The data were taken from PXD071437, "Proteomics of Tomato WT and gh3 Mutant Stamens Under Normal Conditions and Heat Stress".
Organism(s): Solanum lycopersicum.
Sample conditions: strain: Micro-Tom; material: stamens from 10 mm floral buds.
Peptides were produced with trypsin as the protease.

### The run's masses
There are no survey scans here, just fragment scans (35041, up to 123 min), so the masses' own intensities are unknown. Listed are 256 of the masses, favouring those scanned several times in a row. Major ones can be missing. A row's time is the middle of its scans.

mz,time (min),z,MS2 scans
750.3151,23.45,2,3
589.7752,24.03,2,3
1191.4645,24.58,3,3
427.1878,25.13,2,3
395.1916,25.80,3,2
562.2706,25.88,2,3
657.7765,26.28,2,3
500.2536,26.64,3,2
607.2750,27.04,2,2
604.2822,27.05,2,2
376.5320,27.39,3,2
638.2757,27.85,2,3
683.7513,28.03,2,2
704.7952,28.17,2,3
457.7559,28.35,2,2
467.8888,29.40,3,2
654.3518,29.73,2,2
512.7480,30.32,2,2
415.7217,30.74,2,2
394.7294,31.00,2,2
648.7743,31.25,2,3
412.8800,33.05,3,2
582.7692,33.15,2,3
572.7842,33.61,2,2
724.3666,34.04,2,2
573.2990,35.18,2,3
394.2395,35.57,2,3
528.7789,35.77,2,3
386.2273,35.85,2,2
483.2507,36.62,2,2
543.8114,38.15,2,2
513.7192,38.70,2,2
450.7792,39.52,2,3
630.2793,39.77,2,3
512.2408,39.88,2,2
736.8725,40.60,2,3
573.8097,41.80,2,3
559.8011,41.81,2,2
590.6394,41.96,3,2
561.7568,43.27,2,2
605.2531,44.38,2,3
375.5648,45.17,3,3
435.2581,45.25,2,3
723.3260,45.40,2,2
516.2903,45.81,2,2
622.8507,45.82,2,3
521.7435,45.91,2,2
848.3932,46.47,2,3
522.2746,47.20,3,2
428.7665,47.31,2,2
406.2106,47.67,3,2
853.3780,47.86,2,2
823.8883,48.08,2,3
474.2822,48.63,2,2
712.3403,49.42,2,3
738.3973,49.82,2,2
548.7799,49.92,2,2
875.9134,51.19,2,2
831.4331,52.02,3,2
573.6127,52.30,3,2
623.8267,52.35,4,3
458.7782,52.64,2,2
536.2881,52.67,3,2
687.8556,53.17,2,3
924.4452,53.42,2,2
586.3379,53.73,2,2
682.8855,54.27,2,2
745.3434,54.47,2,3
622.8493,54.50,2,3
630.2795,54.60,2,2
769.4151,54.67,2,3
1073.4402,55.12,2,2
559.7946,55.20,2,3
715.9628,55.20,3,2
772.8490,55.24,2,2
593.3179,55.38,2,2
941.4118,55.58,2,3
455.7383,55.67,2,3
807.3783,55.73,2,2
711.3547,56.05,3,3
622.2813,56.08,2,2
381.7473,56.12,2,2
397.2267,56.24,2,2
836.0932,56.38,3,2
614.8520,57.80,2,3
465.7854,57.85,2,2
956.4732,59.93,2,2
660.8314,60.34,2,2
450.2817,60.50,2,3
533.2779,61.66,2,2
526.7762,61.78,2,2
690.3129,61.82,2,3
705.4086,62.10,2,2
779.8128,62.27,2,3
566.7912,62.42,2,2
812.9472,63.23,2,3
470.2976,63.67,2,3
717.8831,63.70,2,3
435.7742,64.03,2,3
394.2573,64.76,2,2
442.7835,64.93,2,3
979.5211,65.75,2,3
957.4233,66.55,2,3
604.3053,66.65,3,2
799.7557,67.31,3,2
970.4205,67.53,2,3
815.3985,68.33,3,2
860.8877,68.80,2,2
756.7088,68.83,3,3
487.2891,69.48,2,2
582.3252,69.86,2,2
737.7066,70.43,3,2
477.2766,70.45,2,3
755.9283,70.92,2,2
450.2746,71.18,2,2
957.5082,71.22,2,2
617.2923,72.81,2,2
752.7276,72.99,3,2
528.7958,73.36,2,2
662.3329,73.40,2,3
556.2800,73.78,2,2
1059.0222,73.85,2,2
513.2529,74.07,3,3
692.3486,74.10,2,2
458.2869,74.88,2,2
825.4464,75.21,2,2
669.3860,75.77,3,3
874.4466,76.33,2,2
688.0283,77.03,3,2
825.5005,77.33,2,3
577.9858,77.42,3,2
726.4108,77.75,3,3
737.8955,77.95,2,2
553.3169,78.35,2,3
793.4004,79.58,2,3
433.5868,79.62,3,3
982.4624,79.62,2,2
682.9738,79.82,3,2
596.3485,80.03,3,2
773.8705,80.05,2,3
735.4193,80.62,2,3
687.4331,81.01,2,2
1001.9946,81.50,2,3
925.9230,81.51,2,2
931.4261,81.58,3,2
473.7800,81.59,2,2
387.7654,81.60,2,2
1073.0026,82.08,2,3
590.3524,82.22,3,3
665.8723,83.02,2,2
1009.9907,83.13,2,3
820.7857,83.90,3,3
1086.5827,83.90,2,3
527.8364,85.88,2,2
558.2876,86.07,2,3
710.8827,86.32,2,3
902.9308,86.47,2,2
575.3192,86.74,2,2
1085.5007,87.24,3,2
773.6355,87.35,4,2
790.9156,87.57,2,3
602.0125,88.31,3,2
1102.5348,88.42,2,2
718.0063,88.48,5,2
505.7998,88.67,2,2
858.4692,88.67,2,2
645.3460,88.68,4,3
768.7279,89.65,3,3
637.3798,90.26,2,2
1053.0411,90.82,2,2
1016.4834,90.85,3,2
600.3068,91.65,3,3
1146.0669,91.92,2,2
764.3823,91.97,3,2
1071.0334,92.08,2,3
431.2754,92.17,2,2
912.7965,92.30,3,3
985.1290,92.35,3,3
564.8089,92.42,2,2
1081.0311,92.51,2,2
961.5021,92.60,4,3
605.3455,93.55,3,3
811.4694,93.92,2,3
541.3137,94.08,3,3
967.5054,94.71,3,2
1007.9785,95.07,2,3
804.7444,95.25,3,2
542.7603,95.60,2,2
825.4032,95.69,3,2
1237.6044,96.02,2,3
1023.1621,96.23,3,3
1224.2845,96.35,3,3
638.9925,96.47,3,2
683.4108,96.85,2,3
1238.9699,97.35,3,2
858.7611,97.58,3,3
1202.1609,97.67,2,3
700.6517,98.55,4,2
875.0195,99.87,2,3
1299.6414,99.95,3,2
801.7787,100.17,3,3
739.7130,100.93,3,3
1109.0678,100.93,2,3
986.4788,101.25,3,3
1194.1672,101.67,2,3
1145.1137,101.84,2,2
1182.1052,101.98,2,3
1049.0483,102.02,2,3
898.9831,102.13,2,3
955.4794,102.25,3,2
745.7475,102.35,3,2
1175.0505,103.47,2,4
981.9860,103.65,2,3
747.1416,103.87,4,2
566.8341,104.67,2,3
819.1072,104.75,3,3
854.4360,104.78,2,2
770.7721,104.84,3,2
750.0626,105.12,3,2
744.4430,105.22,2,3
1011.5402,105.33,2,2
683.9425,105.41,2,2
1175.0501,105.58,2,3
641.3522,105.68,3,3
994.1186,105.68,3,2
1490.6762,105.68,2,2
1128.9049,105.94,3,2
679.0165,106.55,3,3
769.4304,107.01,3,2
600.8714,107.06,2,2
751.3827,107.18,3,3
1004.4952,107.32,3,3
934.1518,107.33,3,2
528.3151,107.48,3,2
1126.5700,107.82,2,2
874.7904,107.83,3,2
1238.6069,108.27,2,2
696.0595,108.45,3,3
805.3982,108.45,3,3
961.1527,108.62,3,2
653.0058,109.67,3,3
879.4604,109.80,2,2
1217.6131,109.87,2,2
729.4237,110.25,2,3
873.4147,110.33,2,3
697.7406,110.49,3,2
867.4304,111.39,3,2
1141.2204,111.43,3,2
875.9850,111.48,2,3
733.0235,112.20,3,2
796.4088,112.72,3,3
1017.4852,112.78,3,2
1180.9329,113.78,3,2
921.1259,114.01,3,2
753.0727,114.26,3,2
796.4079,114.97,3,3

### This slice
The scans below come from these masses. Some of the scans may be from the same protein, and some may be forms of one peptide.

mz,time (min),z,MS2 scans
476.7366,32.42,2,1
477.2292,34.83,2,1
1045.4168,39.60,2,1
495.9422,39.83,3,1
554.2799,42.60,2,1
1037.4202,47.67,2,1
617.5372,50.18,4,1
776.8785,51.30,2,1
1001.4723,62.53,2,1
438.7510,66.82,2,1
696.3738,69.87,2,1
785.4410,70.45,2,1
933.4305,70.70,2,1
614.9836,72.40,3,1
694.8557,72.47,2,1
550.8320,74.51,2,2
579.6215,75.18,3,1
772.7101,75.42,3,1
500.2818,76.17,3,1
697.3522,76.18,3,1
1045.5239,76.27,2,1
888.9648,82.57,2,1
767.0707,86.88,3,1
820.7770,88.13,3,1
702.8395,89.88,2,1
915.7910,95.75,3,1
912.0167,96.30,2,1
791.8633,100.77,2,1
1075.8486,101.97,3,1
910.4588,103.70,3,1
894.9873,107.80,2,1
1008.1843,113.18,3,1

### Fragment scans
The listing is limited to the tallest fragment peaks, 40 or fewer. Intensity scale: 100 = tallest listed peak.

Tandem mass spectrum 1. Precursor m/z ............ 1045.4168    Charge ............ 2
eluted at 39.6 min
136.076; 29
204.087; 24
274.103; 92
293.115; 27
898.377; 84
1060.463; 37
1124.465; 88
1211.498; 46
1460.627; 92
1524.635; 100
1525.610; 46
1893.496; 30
Fragment ions:
y7 898.377
y9 +PE 1124.465
y10 +S 1211.498
y13 +PSE 1524.635
b3 +SGE 274.103
y9-CH4SO 1060.463
y13-CH4SO 1460.627
int EY 293.115
imm Y 136.076
Potential peptides:
1. SGEYEPSESPEPDSNYM[Oxidation]R, probability 90%
From: Phospholipase D alpha 1 (PLDa1, Q9SDZ6)

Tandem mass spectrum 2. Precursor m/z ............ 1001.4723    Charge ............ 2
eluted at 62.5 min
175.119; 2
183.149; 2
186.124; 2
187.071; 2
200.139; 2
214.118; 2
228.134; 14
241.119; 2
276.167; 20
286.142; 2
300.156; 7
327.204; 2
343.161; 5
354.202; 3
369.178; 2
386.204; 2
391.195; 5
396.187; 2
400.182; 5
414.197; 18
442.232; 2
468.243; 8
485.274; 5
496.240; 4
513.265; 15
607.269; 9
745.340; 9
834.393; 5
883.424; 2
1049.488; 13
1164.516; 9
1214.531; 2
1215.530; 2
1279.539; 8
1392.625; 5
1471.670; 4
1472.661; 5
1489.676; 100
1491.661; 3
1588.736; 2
Fragment ions:
y1 +R 175.119
y2 +T 276.167
y3 +D 391.195
y5 +TD 607.269
y7 +NI 834.393
y9 +SQ 1049.488
y10 +D 1164.516
y11 +D 1279.539
y12 +L 1392.625
y13 +P 1489.676
y13^2 745.340
y14 +V 1588.736
b2 +AD 187.071
b3 +L 300.156
b4 +N 414.197
b5 +V 513.265
y13-H2O 1471.670
y13-NH3 1472.661
b4-H2O 396.187
b5-NH3 496.240
a4 386.204
a5 485.274
int NV-CO 186.124
int LN-CO 200.139
int NV 214.118
int LN 228.134
int LNV 327.204
int DLN 343.161
int DLNV 442.232
Potential peptides:
1. ADLNVPLDDSQNITDDTR, probability 99%
From: Phosphoglycerate kinase (A0A3Q7HGJ9)

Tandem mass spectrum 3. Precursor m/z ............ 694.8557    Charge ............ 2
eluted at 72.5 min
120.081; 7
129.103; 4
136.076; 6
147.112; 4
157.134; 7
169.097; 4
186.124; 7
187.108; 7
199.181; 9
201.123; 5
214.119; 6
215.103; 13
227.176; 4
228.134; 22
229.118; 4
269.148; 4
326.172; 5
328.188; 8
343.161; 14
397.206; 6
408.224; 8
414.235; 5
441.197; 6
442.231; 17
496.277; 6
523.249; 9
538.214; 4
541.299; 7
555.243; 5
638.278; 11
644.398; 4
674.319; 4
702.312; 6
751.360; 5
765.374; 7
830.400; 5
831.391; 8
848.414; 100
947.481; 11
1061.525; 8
Fragment ions:
y1 +K 147.112
y3 +NF 408.224
y4 +D 523.249
y5 +D 638.278
y6 +L 751.360
y7 +P 848.414
y8 +V 947.481
y9 +N 1061.525
b2 +VD 215.103
b3 +L 328.188
b4 +N 442.231
b5 +V 541.299
y1-H2O 129.103
y7-H2O 830.400
y7-NH3 831.391
a2 187.108
a4 414.235
int NV-CO 186.124
int DL-CO 201.123
int NV 214.119
int LN 228.134
int DL 229.118
int PLD 326.172
int DLN 343.161
int PLDD 441.197
int PLDDN 555.243
int PLDDNF 702.312
imm F 120.081
Potential peptides:
1. VDLNVPLDDNFK, probability 99%
From: Phosphoglycerate kinase (A0A3Q7HGJ9)

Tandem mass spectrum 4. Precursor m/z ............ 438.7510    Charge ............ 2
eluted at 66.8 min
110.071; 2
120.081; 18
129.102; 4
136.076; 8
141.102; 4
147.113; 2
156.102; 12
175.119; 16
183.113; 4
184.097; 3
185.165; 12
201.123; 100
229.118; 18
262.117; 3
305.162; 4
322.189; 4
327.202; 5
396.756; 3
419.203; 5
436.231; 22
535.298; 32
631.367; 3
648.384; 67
Fragment ions:
y1 +R 175.119
y2 +F 322.189
y3 +N 436.231
y4 +V 535.298
y5 +L 648.384
b2 +DI 229.118
y2-NH3 305.162
y3-NH3 419.203
a2 201.123
int NF 262.117
int LVN 327.202
imm F 120.081
Potential peptides:
1. DILVNFR, probability 99%
From: Phospholipase D alpha 1 (PLDa1, Q9SDZ6)

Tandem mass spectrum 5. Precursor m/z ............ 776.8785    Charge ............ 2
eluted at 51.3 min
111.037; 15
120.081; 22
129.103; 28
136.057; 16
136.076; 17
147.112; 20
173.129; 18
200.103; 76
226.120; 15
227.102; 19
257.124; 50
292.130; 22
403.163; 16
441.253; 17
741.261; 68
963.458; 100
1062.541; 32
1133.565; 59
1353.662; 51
Fragment ions:
y1 +K 147.112
y9 963.458
y10 +V 1062.541
y11 +A 1133.565
y13 +GY 1353.662
b2 +AQ 200.103
b3 +G 257.124
y1-H2O 129.103
b4-NH3 403.163
int GYA 292.130
imm Y 136.076
Potential peptides:
1. AQGYAVGSSLVEEDK, probability 90%
From: Phosphoglycerate kinase (A0A3Q7HGJ9)

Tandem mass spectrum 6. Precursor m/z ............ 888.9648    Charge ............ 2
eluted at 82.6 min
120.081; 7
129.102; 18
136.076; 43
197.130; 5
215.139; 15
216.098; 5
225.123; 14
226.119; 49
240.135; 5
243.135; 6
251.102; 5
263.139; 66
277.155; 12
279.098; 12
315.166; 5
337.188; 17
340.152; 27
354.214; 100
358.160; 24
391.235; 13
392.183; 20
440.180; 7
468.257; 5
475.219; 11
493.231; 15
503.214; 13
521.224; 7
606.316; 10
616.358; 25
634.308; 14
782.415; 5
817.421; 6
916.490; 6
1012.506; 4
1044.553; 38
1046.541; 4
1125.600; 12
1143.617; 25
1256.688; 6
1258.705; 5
Fragment ions:
y2 +PF 263.139
y3 +K 391.235
y7 817.421
y8 +V 916.490
y10 +GA 1044.553
y11 +V 1143.617
y12 +L 1256.688
b2 +EL 243.135
b3 +D 358.160
b4 +Y 521.224
b5 +L 634.308
y11-H2O 1125.600
b2-H2O 225.123
b3-H2O 340.152
b4-H2O 503.214
a2 215.139
a4 493.231
a5 606.316
int PQ 226.119
int DY-CO 251.102
int YL 277.155
int DY 279.098
int GAVS 315.166
int PQK 354.214
int LDY 392.183
int NPQK 468.257
imm F 120.081
imm Y 136.076
Potential peptides:
1. ELDYLVGAVSNPQKPF, probability 99%
From: Phosphoglycerate kinase (A0A3Q7HGJ9)

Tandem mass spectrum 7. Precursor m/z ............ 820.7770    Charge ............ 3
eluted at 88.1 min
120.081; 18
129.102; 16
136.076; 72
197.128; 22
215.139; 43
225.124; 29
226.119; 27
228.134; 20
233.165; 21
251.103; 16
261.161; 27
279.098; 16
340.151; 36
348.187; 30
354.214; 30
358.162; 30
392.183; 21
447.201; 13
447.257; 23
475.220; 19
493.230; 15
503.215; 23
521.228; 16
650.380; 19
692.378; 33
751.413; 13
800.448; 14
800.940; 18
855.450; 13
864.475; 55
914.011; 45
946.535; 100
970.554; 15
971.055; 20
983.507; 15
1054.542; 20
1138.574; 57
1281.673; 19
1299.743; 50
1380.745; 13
Compared with scan 6, this peptide measures about 683.39 Da heavier. Shared peaks include scan 6's b3 and b4. Moved by the same mass: scan 6's y2 to 946.535 (y10 here).
Fragment ions:
y4 348.187
y5 +V 447.257
y10 946.535
y13 +PQK 1299.743
y13^2 650.380
y16^2 +VSN 800.448
y18^2 +GA 864.475
y19^2 +V 914.011
y20^2 +L 970.554
b3 +ELD 358.162
b4 +Y 521.228
y1-H2O 129.102
b2-H2O 225.124
b3-H2O 340.151
b4-H2O 503.215
a2 215.139
a4 493.230
int PQ 226.119
int VGA 228.134
int DY-CO 251.103
int DY 279.098
int PQK 354.214
int LDY 392.183
imm F 120.081
imm Y 136.076
y20^2+i 971.055
Potential peptides:
1. ELDYLVGAVSNPQKPFAAIVGGSK, probability 90%
From: Phosphoglycerate kinase (A0A3Q7HGJ9)

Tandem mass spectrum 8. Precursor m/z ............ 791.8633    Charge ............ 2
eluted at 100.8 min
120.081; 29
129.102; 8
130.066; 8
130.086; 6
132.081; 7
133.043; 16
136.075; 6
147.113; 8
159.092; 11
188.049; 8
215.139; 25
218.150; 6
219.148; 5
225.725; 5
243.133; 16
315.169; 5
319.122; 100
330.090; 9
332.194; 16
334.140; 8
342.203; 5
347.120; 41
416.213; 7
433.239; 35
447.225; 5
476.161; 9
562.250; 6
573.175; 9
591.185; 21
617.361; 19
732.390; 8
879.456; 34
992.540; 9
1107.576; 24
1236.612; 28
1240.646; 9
Fragment ions:
y1 +K 147.113
y2 +A 218.150
y3 +N 332.194
y4 +T 433.239
y6 +AI 617.361
y7 +D 732.390
y8 +F 879.456
y9 +I 992.540
y10 +D 1107.576
y11 +E 1236.612
b2 +C[Carbamidomethyl]W 347.120
b3 +E 476.161
b4 +D 591.185
y1-H2O 129.102
y1-NH3 130.086
y3-NH3 315.169
y4-NH3 416.213
b4-H2O 573.175
a1 133.043
a2 319.122
int IT 215.139
int FDA 334.140
int IFDA 447.225
imm F 120.081
imm W 159.092
Potential peptides:
1. C[Carbamidomethyl]WEDIFDAITNAK, probability 99%
From: Phospholipase D alpha 1 (PLDa1, Q9SDZ6)

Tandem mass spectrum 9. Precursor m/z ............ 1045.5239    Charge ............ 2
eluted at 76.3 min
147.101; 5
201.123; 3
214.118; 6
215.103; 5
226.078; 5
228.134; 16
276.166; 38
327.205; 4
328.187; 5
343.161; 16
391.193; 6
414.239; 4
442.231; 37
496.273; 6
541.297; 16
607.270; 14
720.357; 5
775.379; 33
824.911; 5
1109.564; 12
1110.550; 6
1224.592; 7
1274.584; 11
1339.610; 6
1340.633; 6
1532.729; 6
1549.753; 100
Relative to scan 3, this peptide measures about 701.34 Da heavier. The peaks in common include scan 3's b2, b3, b4 and b5. Moved by the same mass: that scan's y3 to 1109.564 (y9 here), y4 to 1224.592 (y10 here), y5 to 1339.610 (y11 here), y7 to 1549.753 (y13 here).
Fragment ions:
y2 +TR 276.166
y3 +D 391.193
y5 +TD 607.270
y6 +I 720.357
y9 +NFK 1109.564
y10 +D 1224.592
y11 +D 1339.610
y13 +PL 1549.753
y13^2 775.379
y14^2 +V 824.911
b2 +VD 215.103
b3 +L 328.187
b4 +N 442.231
b5 +V 541.297
y13-NH3 1532.729
int NV 214.118
int LN 228.134
int LNV 327.205
int DLN 343.161
Potential peptides:
1. VDLNVPLDDNFKITDDTR, probability 99%
From: Phosphoglycerate kinase (A0A3Q7HGJ9)

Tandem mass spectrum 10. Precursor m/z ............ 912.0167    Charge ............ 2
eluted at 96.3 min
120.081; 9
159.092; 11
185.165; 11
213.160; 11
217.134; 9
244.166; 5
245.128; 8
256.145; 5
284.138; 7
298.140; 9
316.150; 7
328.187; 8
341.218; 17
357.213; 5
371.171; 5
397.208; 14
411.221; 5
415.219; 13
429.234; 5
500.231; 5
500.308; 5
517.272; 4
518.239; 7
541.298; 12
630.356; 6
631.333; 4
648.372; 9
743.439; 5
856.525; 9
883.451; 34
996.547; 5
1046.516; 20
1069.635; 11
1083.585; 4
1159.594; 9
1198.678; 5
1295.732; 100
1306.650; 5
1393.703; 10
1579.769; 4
Fragment ions:
y4 517.272
y5 +L 630.356
y6 +L 743.439
y7 +L 856.525
y10 +GGV 1069.635
y11 +E 1198.678
y12 +P 1295.732
y12^2 648.372
b2 +LV 213.160
b3 +D 328.187
b4 +S 415.219
b4-H2O 397.208
a2 185.165
int DSL-H2O 298.140
int DSL 316.150
Potential peptides:
1. LVDSLPEGGVLLLENVR, probability 99%
From: Phosphoglycerate kinase (A0A3Q7HGJ9)

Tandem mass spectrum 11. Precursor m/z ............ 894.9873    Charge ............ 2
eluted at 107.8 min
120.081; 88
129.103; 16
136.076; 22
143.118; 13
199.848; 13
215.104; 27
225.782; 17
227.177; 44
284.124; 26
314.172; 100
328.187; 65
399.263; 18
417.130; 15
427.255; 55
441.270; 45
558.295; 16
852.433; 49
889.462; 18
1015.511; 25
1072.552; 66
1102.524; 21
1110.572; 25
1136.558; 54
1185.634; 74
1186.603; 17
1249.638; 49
Fragment ions:
y4 558.295
y10 1136.558
y11 +L 1249.638
b2 +VD 215.104
b3 +V 314.172
b4 +L 427.255
y1-H2O 129.103
y10-CH4SO 1072.552
y11-CH4SO 1185.634
a4 399.263
int LL 227.177
int DVL 328.187
int DVLL 441.270
imm F 120.081
imm Y 136.076
Potential peptides:
1. VDVLLLGGGM[Oxidation]IFTFYK, probability 90%
From: Phosphoglycerate kinase (A0A3Q7HGJ9)

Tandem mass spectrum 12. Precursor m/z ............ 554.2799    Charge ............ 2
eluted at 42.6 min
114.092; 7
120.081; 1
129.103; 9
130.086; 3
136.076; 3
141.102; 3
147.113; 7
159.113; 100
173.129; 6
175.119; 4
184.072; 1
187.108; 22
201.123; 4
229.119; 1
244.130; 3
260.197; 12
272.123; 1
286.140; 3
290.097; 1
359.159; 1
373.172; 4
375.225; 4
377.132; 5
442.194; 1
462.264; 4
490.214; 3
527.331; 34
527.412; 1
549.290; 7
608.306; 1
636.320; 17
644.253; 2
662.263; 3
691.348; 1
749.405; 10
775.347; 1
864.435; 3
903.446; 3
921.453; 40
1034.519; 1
Fragment ions:
y1 +K 147.113
y2 +L 260.197
y3 +D 375.225
y5 +SS 549.290
y6 +S 636.320
y7 +L 749.405
y8 +D 864.435
y9 +G 921.453
b2 +SV 187.108
b3 +G 244.130
b4 +D 359.159
y1-H2O 129.103
y1-NH3 130.086
y9-H2O 903.446
a2 159.113
int LS-CO 173.129
int LS 201.123
int DL 229.119
int VGD 272.123
int GDL 286.140
int SSD 290.097
int GDLS 373.172
int SSSD 377.132
Potential peptides:
1. SVGDLSSSDLK, probability 99%
From: Phosphoglycerate kinase (A0A3Q7HGJ9)

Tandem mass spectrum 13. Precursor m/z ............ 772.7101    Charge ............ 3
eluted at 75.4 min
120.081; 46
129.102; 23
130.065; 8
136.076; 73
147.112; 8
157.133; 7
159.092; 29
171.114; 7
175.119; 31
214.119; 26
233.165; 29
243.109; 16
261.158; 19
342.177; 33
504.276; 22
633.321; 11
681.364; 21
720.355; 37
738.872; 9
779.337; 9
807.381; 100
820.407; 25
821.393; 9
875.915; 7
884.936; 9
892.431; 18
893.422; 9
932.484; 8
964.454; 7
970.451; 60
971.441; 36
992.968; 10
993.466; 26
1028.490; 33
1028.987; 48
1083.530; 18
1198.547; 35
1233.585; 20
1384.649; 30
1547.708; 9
Fragment ions:
y1 +R 175.119
y4 +SLE 504.276
y5 +E 633.321
y6 +S 720.355
y7 +S 807.381
y8 +Y 970.451
y9 +L 1083.530
y10 +D 1198.547
y11 +W 1384.649
y12 +Y 1547.708
b2 +VN 214.119
b3 +Q 342.177
b8 932.484
b10 +WD 1233.585
int NQ 243.109
imm Y 136.076
imm W 159.092
Potential peptides:
1. VNQIADKYWDLYSSESLER, probability 99%
From: Phospholipase D alpha 1 (PLDa1, Q9SDZ6)

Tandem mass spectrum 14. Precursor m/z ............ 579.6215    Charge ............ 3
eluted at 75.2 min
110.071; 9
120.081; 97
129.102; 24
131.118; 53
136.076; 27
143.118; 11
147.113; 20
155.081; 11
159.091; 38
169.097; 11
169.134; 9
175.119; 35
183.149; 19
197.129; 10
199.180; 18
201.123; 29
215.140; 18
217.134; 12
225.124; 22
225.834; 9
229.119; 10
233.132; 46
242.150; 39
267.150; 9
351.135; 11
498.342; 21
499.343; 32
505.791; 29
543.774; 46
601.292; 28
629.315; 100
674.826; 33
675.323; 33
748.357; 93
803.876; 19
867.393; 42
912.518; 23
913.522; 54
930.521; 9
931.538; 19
Fragment ions:
y1 +R 175.119
y5 629.315
y9^2 543.774
y10^2 +D 601.292
y11^2 +F 674.826
y12^2 +F 748.357
b2 +LQ 242.150
y13-NH3^2 803.876
b2-NH3 225.124
imm F 120.081
imm W 159.091
y11^2+i 675.323
Potential peptides:
1. LQFFDVSRDPNWGR, probability 90%
From: Phospholipase D alpha 1 (PLDa1, Q9SDZ6)

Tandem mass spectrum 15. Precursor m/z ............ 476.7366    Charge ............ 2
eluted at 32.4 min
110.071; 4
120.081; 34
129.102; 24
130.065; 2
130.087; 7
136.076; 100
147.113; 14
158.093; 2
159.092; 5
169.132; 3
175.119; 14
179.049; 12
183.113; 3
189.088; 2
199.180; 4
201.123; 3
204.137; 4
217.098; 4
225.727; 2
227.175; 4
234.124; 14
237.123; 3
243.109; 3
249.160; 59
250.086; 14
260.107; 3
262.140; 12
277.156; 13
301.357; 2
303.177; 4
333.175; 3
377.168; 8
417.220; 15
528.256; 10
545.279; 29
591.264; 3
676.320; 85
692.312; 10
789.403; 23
Fragment ions:
y1 +R 175.119
y3 +GA 303.177
y4 +N 417.220
y5 +Q 545.279
y6 +M 676.320
y7 +L 789.403
b2 +YL 277.156
y1-NH3 158.093
y5-NH3 528.256
a2 249.160
int QN 243.109
int MQ 260.107
imm Y 136.076
Potential peptides:
1. YLMQNGAR, probability 99%
From: Phosphoglycerate kinase (A0A3Q7HGJ9)

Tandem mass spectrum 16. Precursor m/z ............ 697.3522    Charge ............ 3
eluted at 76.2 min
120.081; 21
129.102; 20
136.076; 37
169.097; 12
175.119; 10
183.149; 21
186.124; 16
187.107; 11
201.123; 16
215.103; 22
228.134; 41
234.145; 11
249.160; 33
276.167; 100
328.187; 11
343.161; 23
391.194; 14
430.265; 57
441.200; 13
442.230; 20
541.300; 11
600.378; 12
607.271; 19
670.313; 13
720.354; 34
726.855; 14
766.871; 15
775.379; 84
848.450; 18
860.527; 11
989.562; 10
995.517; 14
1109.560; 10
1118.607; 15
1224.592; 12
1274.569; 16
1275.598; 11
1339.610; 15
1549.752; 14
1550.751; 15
Same neutral mass as scan 9, at another charge and at about the same time. Shared peaks include that scan's y3, y5, y6, y9, y10, y11, y13 and y13^2.
Fragment ions:
y1 +R 175.119
y2 +T 276.167
y3 +D 391.194
y5 +TD 607.271
y6 +I 720.354
y7 +K 848.450
y8 +F 995.517
y9 +N 1109.560
y10 +D 1224.592
y11 +D 1339.610
y11^2 670.313
y12^2 +L 726.855
y13 +P 1549.752
y13^2 775.379
b2 +VD 215.103
b3 +L 328.187
b4 +N 442.230
b5 +V 541.300
y13-NH3^2 766.871
a2 187.107
int LN 228.134
int DLN 343.161
int PLDD 441.200
imm F 120.081
y13+i 1550.751
Potential peptides:
1. VDLNVPLDDNFKITDDTR, probability 99%
From: Phosphoglycerate kinase (A0A3Q7HGJ9)

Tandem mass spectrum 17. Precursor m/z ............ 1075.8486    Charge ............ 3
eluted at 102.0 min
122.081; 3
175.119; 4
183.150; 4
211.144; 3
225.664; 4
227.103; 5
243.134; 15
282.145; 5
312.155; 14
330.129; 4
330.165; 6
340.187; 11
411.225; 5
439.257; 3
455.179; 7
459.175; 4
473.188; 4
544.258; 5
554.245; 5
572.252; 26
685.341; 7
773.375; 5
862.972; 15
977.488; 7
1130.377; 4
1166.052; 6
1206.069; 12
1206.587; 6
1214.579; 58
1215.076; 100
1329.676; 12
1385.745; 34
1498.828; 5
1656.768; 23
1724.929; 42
Fragment ions:
y1 +R 175.119
y10 1329.676
y13 +PDD 1656.768
y19^2 1166.052
y20^2 +P 1214.579
b2 +EL 243.134
b4 +DD 473.188
b5 +V 572.252
b6 +I 685.341
y20-NH3^2 1206.069
b4-H2O 455.179
b5-H2O 554.245
a3 330.165
a5 544.258
int PPS 282.145
int DDV 330.129
y20^2+i 1215.076
Potential peptides:
1. ELDDVIIPPSPVMYPDDHETWNVQLFR, probability 90%
From: Phospholipase D alpha 1 (PLDa1, Q9SDZ6)

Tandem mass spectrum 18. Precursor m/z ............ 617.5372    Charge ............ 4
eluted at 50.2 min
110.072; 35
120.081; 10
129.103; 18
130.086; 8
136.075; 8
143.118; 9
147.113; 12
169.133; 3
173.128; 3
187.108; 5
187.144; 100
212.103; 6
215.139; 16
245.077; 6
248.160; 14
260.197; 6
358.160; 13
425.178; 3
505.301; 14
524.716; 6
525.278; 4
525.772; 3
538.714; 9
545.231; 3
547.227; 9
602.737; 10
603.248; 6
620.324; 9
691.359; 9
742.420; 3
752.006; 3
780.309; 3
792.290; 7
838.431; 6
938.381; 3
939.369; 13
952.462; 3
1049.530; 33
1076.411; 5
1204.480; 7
Fragment ions:
y1 +K 147.113
y2 +T 248.160
y5 +GSI 505.301
y6 +D 620.324
y7 +A 691.359
y8 +F 838.431
y10 +PN 1049.530
b2 +TL 215.139
y1-H2O 129.103
y1-NH3 130.086
a2 187.144
int PN 212.103
int DTAH 425.178
int PNFAD 545.231
imm H 110.072
imm F 120.081
Potential peptides:
1. TLDTAHHDDFHQPNFADGSITK, probability 90%
From: Phospholipase D alpha 1 (PLDa1, Q9SDZ6)

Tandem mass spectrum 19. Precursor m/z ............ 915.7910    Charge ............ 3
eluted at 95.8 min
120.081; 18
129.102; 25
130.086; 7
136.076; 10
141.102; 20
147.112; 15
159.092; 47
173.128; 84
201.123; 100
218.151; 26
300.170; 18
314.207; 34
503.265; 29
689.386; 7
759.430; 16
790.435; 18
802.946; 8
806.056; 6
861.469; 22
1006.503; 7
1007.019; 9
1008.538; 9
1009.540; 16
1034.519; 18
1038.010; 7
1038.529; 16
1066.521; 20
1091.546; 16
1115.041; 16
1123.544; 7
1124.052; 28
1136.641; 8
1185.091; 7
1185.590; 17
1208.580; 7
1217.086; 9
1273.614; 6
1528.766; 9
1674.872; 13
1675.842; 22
Fragment ions:
y1 +K 147.112
y2 +A 218.151
y7 689.386
y8 +T 790.435
y9 +A 861.469
y10 +F 1008.538
y11 +K 1136.641
y19^2 1038.010
y20^2 +G 1066.521
y21^2 +N 1123.544
b2 +TV 201.123
b3 +I 314.207
y1-H2O 129.102
y1-NH3 130.086
y20-CH4SO^2 1034.519
y21-CH4SO^2 1091.546
y21-NH3^2 1115.041
a2 173.128
int IW 300.170
imm F 120.081
imm W 159.092
Potential peptides:
1. TVIWNGPM[Oxidation]GVFEFDKFATGTEAIAK, probability 99%
From: Phosphoglycerate kinase (A0A3Q7HGJ9)

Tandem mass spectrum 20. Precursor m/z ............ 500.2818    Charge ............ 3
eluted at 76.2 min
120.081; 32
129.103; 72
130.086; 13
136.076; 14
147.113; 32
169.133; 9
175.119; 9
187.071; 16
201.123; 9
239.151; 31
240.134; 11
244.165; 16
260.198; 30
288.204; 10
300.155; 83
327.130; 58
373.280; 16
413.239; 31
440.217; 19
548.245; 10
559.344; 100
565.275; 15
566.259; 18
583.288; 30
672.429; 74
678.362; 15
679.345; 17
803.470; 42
Fragment ions:
y1 +K 147.113
y2 +L 260.198
y3 +L 373.280
y5 +GE 559.344
y6 +L 672.429
y7 +M 803.470
b6 583.288
y1-H2O 129.103
y1-NH3 130.086
b2-H2O 239.151
b2-NH3 240.134
b2-H2O^2 120.081
b6-H2O 565.275
b6-NH3 566.259
b7-H2O 678.362
b7-NH3 679.345
int GE 187.071
int LGE 300.155
int PGGD 327.130
int LGEL 413.239
int PGGDI 440.217
Potential peptides:
1. QKPGGDIMLGELLK, probability 99%
From: Phospholipase D alpha 1 (PLDa1, Q9SDZ6)

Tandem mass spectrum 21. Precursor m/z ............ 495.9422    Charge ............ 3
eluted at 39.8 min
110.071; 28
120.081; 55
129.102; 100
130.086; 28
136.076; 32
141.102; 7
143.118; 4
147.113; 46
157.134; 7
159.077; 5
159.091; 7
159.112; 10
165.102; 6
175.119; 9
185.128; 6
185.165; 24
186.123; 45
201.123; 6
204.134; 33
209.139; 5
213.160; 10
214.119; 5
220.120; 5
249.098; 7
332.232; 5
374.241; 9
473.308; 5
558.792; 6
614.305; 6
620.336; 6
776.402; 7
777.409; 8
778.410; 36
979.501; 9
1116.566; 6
Fragment ions:
y1 +K 147.113
y2 +G 204.134
y3^2 +I 159.112
y4 +G 374.241
y5 +V 473.308
y9 979.501
y10 +H 1116.566
y10^2 558.792
y1-H2O 129.102
y1-NH3 130.086
y2-H2O 186.123
y11-NH3^2 614.305
int TV 201.123
imm H 110.071
imm F 120.081
Potential peptides:
1. IKQHFEETVGIGK, probability 95%
From: Phospholipase D alpha 1 (PLDa1, Q9SDZ6)

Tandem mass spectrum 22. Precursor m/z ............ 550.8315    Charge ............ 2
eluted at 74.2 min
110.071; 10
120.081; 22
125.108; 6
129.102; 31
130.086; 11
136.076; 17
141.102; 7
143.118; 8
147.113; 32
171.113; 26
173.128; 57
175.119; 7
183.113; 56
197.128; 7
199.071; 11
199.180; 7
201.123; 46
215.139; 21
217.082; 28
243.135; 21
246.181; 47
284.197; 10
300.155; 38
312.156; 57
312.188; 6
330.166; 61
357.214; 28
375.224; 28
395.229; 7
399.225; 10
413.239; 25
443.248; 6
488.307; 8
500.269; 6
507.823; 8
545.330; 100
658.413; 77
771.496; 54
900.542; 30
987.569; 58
Fragment ions:
y1 +K 147.113
y2 +V 246.181
y3 +E 375.224
y4 +I 488.307
y5 +G 545.330
y6 +L 658.413
y7 +L 771.496
y8 +E 900.542
y9 +S 987.569
b2 +LS 201.123
b3 +E 330.166
b4 +L 443.248
y1-H2O 129.102
y1-NH3 130.086
y3-H2O 357.214
b2-H2O 183.113
b3-H2O 312.156
a2 173.128
int LG-CO 143.118
int LG 171.113
int SE-H2O 199.071
int EL-CO 215.139
int SE 217.082
int EL 243.135
int LLG 284.197
int GIE 300.155
int GIEV 399.225
int ELLG 413.239
Potential peptides:
1. LSELLGIEVK, probability 99%
From: Phosphoglycerate kinase (A0A3Q7HGJ9)

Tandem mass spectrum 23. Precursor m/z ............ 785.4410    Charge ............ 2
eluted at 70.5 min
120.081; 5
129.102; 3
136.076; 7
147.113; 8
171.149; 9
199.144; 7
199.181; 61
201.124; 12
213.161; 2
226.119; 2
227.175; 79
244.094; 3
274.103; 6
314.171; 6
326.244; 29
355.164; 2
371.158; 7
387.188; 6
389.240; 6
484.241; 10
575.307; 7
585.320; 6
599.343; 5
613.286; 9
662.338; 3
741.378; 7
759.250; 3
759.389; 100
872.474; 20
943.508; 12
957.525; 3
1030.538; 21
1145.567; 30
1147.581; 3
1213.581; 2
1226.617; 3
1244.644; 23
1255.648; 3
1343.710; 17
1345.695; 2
Fragment ions:
y1 +K 147.113
y3 +LE 389.240
y5 +GE 575.307
y6 +S 662.338
y7 +P 759.389
y8 +L 872.474
y9 +A 943.508
y10 +S 1030.538
y11 +D 1145.567
y12 +V 1244.644
y13 +V 1343.710
b2 +II 227.175
b3 +V 326.244
y1-H2O 129.102
y7-H2O 741.378
y12-H2O 1226.617
a2 199.181
int VV-CO 171.149
int VV 199.144
int IV 213.161
int DSA 274.103
int VVD 314.171
int PSGE 371.158
int DSAL 387.188
int PSGEL 484.241
int PSGELE 613.286
Potential peptides:
1. IIVVDSALPSGELEK, probability 99%
From: Phospholipase D alpha 1 (PLDa1, Q9SDZ6)

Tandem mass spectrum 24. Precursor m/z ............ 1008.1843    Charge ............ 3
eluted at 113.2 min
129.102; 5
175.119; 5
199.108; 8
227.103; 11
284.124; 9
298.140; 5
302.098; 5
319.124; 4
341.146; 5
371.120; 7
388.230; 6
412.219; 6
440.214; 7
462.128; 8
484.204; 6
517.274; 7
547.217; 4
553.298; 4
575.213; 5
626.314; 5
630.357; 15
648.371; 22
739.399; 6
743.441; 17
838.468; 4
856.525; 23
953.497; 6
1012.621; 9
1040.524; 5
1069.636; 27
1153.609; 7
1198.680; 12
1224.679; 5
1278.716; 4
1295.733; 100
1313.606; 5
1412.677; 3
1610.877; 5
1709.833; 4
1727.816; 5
Relative to scan 10, this peptide measures about 1199.51 Da heavier. The peaks in common include that scan's y4, y5, y6, y7, y10, y11, y12 and y12^2. Shifted by that mass: that scan's b2 to 1412.677 (b13 here).
Fragment ions:
y1 +R 175.119
y3 +NV 388.230
y4 +E 517.274
y5 +L 630.357
y6 +L 743.441
y7 +L 856.525
y9 +GV 1012.621
y10 +G 1069.636
y11 +E 1198.680
y12 +P 1295.733
y12^2 648.371
y15 +DSL 1610.877
y23^2 1224.679
b3 +ADD 302.098
b4 +C[Carbamidomethyl] 462.128
b5 +I 575.213
b12 1313.606
b13 +V 1412.677
b16 +DSL 1727.816
y12-NH3 1278.716
a5 547.217
int PE-CO 199.108
int PE 227.103
int GPE 284.124
int PEGG 341.146
int PEGGV 440.214
int PEGGVL 553.298
Potential peptides:
1. ADDC[Carbamidomethyl]IGPEVDKLVDSLPEGGVLLLENVR, probability 99%
From: Phosphoglycerate kinase (A0A3Q7HGJ9)

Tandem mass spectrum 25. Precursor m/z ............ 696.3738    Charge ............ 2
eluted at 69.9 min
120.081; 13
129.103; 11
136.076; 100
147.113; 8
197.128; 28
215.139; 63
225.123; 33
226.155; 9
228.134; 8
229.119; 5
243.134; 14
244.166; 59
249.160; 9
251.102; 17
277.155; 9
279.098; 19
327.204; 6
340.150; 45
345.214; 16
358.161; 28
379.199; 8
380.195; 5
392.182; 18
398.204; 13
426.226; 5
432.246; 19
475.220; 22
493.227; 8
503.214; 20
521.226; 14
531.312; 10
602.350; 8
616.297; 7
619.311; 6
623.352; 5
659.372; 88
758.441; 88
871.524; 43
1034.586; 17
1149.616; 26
Fragment ions:
y1 +K 147.113
y2 +P 244.166
y3 +T 345.214
y4 +S 432.246
y5 +V 531.312
y6 +A 602.350
y7 +G 659.372
y8 +V 758.441
y9 +L 871.524
y10 +Y 1034.586
y11 +D 1149.616
b2 +EL 243.134
b3 +D 358.161
b4 +Y 521.226
y1-H2O 129.103
y2-H2O 226.155
y3-H2O 327.204
b2-H2O 225.123
b3-H2O 340.150
b4-H2O 503.214
b5-H2O 616.297
a2 215.139
a4 493.227
int VGA 228.134
int LD 229.119
int YL-CO 249.160
int DY-CO 251.102
int YL 277.155
int DY 279.098
int LDY 392.182
imm Y 136.076
Potential peptides:
1. ELDYLVGAVSTPK, probability 99%
From: Phosphoglycerate kinase (A0A3Q7HGJ9)

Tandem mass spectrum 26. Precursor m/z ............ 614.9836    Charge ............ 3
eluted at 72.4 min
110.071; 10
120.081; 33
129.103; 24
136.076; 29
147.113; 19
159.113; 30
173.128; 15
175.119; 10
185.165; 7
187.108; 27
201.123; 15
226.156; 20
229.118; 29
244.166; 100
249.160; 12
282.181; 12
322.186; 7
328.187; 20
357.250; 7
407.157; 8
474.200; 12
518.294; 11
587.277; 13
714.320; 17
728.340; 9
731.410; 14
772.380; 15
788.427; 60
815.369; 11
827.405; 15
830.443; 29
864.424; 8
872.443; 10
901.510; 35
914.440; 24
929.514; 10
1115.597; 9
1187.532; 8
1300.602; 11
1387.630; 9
Fragment ions:
y1 +K 147.113
y2 +P 244.166
y3 +I 357.250
y7 830.443
y8 +V 929.514
y13^2 772.380
y15^2 +SL 872.443
b2 +VS 187.108
b8 914.440
y1-H2O 129.103
y2-H2O 226.156
b3-H2O 282.181
a2 159.113
int SL-CO 173.128
int SL 201.123
int YQD 407.157
int PDNF 474.200
imm H 110.071
imm F 120.081
imm Y 136.076
Potential peptides:
1. VSLYQDAHVPDNFIPK, probability 99%
From: Phospholipase D alpha 1 (PLDa1, Q9SDZ6)

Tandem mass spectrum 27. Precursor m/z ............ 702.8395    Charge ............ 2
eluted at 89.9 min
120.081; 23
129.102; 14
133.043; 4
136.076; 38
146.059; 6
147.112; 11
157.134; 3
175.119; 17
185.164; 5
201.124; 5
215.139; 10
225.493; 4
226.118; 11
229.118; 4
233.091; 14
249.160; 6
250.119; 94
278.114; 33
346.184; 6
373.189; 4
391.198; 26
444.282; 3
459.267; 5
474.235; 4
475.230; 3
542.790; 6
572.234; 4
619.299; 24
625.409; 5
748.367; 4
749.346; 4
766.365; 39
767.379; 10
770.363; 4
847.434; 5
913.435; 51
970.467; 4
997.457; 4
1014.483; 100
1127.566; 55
Fragment ions:
y1 +R 175.119
y3 +GN 346.184
y4 +I 459.267
y5 +C[Carbamidomethyl] 619.299
y6 +F 766.365
y7 +F 913.435
y8 +T 1014.483
y9 +L 1127.566
b2 +NY 278.114
b3 +L 391.198
y6-NH3 749.346
y8-NH3 997.457
b3-H2O 373.189
b4-H2O 474.235
a2 250.119
int LT 215.139
imm F 120.081
imm C(cam) 133.043
imm Y 136.076
Potential peptides:
1. NYLTFFC[Carbamidomethyl]IGNR, probability 99%
From: Phospholipase D alpha 1 (PLDa1, Q9SDZ6)

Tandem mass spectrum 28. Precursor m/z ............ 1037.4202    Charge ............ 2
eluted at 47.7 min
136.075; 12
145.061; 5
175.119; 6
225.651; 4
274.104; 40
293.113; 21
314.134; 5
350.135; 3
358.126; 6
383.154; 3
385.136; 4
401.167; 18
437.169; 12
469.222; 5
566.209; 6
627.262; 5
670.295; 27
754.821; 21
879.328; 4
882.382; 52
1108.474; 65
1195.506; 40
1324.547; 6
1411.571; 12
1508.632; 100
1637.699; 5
Relative to scan 1, this peptide measures about 15.99 Da lighter. Shared peaks include that scan's b3. Moved by the same mass: that scan's y7 to 882.382, y9 to 1108.474, y10 to 1195.506, y13 to 1508.632.
Fragment ions:
y1 +R 175.119
y3 +YM 469.222
y5 +SN 670.295
y7 +PD 882.382
y9 +PE 1108.474
y10 +S 1195.506
y11 +E 1324.547
y12 +S 1411.571
y13 +P 1508.632
y13^2 754.821
b2 +SG 145.061
b3 +E 274.104
b4 +Y 437.169
b5 +E 566.209
b8 +PSE 879.328
int EY 293.113
int EPS 314.134
int GEY 350.135
int PSES 401.167
int PSESPE 627.262
imm Y 136.075
Potential peptides:
1. SGEYEPSESPEPDSNYMR, probability 99%
From: Phospholipase D alpha 1 (PLDa1, Q9SDZ6)

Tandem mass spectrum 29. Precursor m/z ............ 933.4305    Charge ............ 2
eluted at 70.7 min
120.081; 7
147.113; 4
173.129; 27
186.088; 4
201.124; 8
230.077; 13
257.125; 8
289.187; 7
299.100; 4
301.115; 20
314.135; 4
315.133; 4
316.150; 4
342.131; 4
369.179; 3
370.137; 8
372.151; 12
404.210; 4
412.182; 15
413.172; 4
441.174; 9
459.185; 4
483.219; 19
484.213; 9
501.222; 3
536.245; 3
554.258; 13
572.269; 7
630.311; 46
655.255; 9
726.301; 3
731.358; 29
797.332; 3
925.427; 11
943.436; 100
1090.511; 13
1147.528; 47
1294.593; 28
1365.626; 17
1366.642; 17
Fragment ions:
y1 +K 147.113
y3 +AA 289.187
y4 +D 404.210
y6 +PE 630.311
y7 +T 731.358
y9 +PD 943.436
y10 +F 1090.511
y11 +G 1147.528
y12 +F 1294.593
y13 +A 1365.626
b2 +SI 201.124
b3 +D 316.150
b7 572.269
y9-H2O 925.427
b5-H2O 412.182
b6-H2O 483.219
b7-H2O 554.258
a2 173.129
int GGA 186.088
int DGG 230.077
int GGAA 257.125
int DGGA 301.115
int PDT 314.135
int PED 342.131
int PDTPED 655.255
imm F 120.081
Potential peptides:
1. SIDGGAAFGFPDTPEDAAK, probability 99%
From: Phospholipase D alpha 1 (PLDa1, Q9SDZ6)

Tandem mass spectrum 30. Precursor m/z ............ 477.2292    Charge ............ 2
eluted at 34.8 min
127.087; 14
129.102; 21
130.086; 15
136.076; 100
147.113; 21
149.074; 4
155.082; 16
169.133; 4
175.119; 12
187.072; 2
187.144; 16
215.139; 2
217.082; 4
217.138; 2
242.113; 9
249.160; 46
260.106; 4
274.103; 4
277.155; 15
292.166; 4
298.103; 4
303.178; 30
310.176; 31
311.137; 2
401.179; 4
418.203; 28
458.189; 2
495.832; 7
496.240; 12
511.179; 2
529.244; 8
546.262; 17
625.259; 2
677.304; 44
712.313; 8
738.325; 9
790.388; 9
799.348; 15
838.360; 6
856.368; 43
Compared with scan 15, this peptide measures about 0.99 Da heavier. Recurring here: scan 15's b2, y1 and y3. Shifted by that mass: scan 15's y4 to 418.203, y5 to 546.262, y6 to 677.304, y7 to 790.388.
Fragment ions:
y1 +R 175.119
y3 +GA 303.178
y4 +N[Deamidated] 418.203
y5 +Q 546.262
y6 +M 677.304
y7 +L 790.388
b2 +YL 277.155
y4-NH3 401.179
a2 249.160
int MQ 260.106
imm Y 136.076
Potential peptides:
1. YLMQN[Deamidated]GAR, probability 99%
From: Phosphoglycerate kinase (A0A3Q7HGJ9)

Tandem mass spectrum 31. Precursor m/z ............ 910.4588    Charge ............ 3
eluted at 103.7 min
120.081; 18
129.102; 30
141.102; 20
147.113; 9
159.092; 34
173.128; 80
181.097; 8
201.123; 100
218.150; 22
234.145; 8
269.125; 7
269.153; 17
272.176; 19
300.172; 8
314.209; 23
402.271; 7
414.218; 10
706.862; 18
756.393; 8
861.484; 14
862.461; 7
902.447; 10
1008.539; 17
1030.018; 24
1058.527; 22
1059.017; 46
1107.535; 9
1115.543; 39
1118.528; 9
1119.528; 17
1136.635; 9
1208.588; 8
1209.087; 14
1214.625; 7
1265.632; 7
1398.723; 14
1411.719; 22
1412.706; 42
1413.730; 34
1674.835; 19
Relative to scan 19, this peptide measures about 16.00 Da lighter. Shared peaks include scan 19's b2, b3, y1, y2, y10 and y11. Moved by the same mass, divided by the ion's charge: that scan's y19^2 to 1030.018, y20^2 to 1058.527, y21^2 to 1115.543.
Fragment ions:
y1 +K 147.113
y2 +A 218.150
y4 +AI 402.271
y10 1008.539
y11 +K 1136.635
y13 +FD 1398.723
y15 +FE 1674.835
y19^2 1030.018
y20^2 +G 1058.527
y21^2 +N 1115.543
y22^2 +W 1208.588
b2 +TV 201.123
b3 +I 314.209
y1-H2O 129.102
a2 173.128
int NGP 269.125
int IW-CO 272.176
int IW 300.172
imm F 120.081
imm W 159.092
y22^2+i 1209.087
Potential peptides:
1. TVIWNGPMGVFEFDKFATGTEAIAK, probability 99%
From: Phosphoglycerate kinase (A0A3Q7HGJ9)

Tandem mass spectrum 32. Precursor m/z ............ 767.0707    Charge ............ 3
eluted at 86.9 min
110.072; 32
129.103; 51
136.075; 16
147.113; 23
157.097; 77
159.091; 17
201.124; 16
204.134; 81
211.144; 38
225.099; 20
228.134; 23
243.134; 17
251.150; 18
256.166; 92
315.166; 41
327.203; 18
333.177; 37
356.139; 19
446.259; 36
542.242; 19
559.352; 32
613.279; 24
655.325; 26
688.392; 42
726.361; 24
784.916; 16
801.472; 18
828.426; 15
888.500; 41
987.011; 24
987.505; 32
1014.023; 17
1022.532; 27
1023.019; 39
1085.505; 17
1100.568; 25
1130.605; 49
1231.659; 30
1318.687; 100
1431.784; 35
Fragment ions:
y1 +K 147.113
y2 +G 204.134
y3 +E 333.177
y4 +L 446.259
y5 +L 559.352
y6 +E 688.392
y7 +L 801.472
y8 +S 888.500
y12 1130.605
y13 +T 1231.659
y14 +S 1318.687
y15 +I 1431.784
y16^2 +H 784.916
y17^2 +S 828.426
y20^2 +SVM 987.011
y21^2 +A 1022.532
y23^2 +GV 1100.568
b2 +VG 157.097
b3 +V 256.166
b4 +A 327.203
y3-H2O 315.166
a2 129.103
int IS 201.124
int SH 225.099
int GVA 228.134
int LE 243.134
int HI 251.150
int MSH 356.139
imm H 110.072
y20^2+i 987.505
Potential peptides:
1. VGVASVMSHISTGGGASLELLEGK, probability 99%
From: Phosphoglycerate kinase (A0A3Q7HGJ9)

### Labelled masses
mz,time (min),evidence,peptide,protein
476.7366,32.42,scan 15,YLMQNGAR,Phosphoglycerate kinase (A0A3Q7HGJ9)
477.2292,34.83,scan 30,YLMQN[Deamidated]GAR,Phosphoglycerate kinase (A0A3Q7HGJ9)
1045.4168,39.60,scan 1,SGEYEPSESPEPDSNYM[Oxidation]R,PLDa1
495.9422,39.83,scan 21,IKQHFEETVGIGK,PLDa1
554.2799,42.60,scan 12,SVGDLSSSDLK,Phosphoglycerate kinase (A0A3Q7HGJ9)
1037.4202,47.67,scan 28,SGEYEPSESPEPDSNYMR,PLDa1
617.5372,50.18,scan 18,TLDTAHHDDFHQPNFADGSITK,PLDa1
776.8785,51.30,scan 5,AQGYAVGSSLVEEDK,Phosphoglycerate kinase (A0A3Q7HGJ9)
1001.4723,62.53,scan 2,ADLNVPLDDSQNITDDTR,Phosphoglycerate kinase (A0A3Q7HGJ9)
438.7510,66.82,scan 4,DILVNFR,PLDa1
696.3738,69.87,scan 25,ELDYLVGAVSTPK,Phosphoglycerate kinase (A0A3Q7HGJ9)
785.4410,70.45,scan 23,IIVVDSALPSGELEK,PLDa1
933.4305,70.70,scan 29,SIDGGAAFGFPDTPEDAAK,PLDa1
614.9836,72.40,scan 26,VSLYQDAHVPDNFIPK,PLDa1
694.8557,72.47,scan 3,VDLNVPLDDNFK,Phosphoglycerate kinase (A0A3Q7HGJ9)
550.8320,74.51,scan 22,LSELLGIEVK,Phosphoglycerate kinase (A0A3Q7HGJ9)
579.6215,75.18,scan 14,LQFFDVSRDPNWGR,PLDa1
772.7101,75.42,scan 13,VNQIADKYWDLYSSESLER,PLDa1
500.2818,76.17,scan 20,QKPGGDIMLGELLK,PLDa1
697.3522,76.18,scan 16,VDLNVPLDDNFKITDDTR,Phosphoglycerate kinase (A0A3Q7HGJ9)
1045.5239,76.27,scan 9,VDLNVPLDDNFKITDDTR,Phosphoglycerate kinase (A0A3Q7HGJ9)
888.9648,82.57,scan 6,ELDYLVGAVSNPQKPF,Phosphoglycerate kinase (A0A3Q7HGJ9)
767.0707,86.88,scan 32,VGVASVMSHISTGGGASLELLEGK,Phosphoglycerate kinase (A0A3Q7HGJ9)
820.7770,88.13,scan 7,ELDYLVGAVSNPQKPFAAIVGGSK,Phosphoglycerate kinase (A0A3Q7HGJ9)
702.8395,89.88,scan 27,NYLTFFC[Carbamidomethyl]IGNR,PLDa1
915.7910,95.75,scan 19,TVIWNGPM[Oxidation]GVFEFDKFATGTEAIAK,Phosphoglycerate kinase (A0A3Q7HGJ9)
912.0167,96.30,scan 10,LVDSLPEGGVLLLENVR,Phosphoglycerate kinase (A0A3Q7HGJ9)
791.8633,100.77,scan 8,C[Carbamidomethyl]WEDIFDAITNAK,PLDa1
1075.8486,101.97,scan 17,ELDDVIIPPSPVMYPDDHETWNVQLFR,PLDa1
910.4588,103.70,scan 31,TVIWNGPMGVFEFDKFATGTEAIAK,Phosphoglycerate kinase (A0A3Q7HGJ9)
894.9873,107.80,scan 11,VDVLLLGGGM[Oxidation]IFTFYK,Phosphoglycerate kinase (A0A3Q7HGJ9)
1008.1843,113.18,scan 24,ADDC[Carbamidomethyl]IGPEVDKLVDSLPEGGVLLLENVR,Phosphoglycerate kinase (A0A3Q7HGJ9)

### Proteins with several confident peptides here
- Scans 1, 4, 8, 13, 14, 17, 18, 20, 21, 23, 26, 27, 28 and 29: 13 peptides of Phospholipase D alpha 1 (PLDa1, Q9SDZ6). These scans cover residues 33-45, 146-159, 182-197, 211-223, 246-259, 335-349, 376-397, 434-486, 616-626, 631-648 and 742-760 of its 809 residues.
- Scans 2, 3, 5, 6, 7, 9, 10, 11, 12, 15, 16, 19, 22, 24, 25, 30, 31 and 32: 15 peptides of Phosphoglycerate kinase (A0A3Q7HGJ9). These scans cover residues 81-91, 99-116, 170-197, 254-266, 392-416, 442-465, 506-523, 533-540, 566-575, 661-684 and 699-729 of its 883 residues.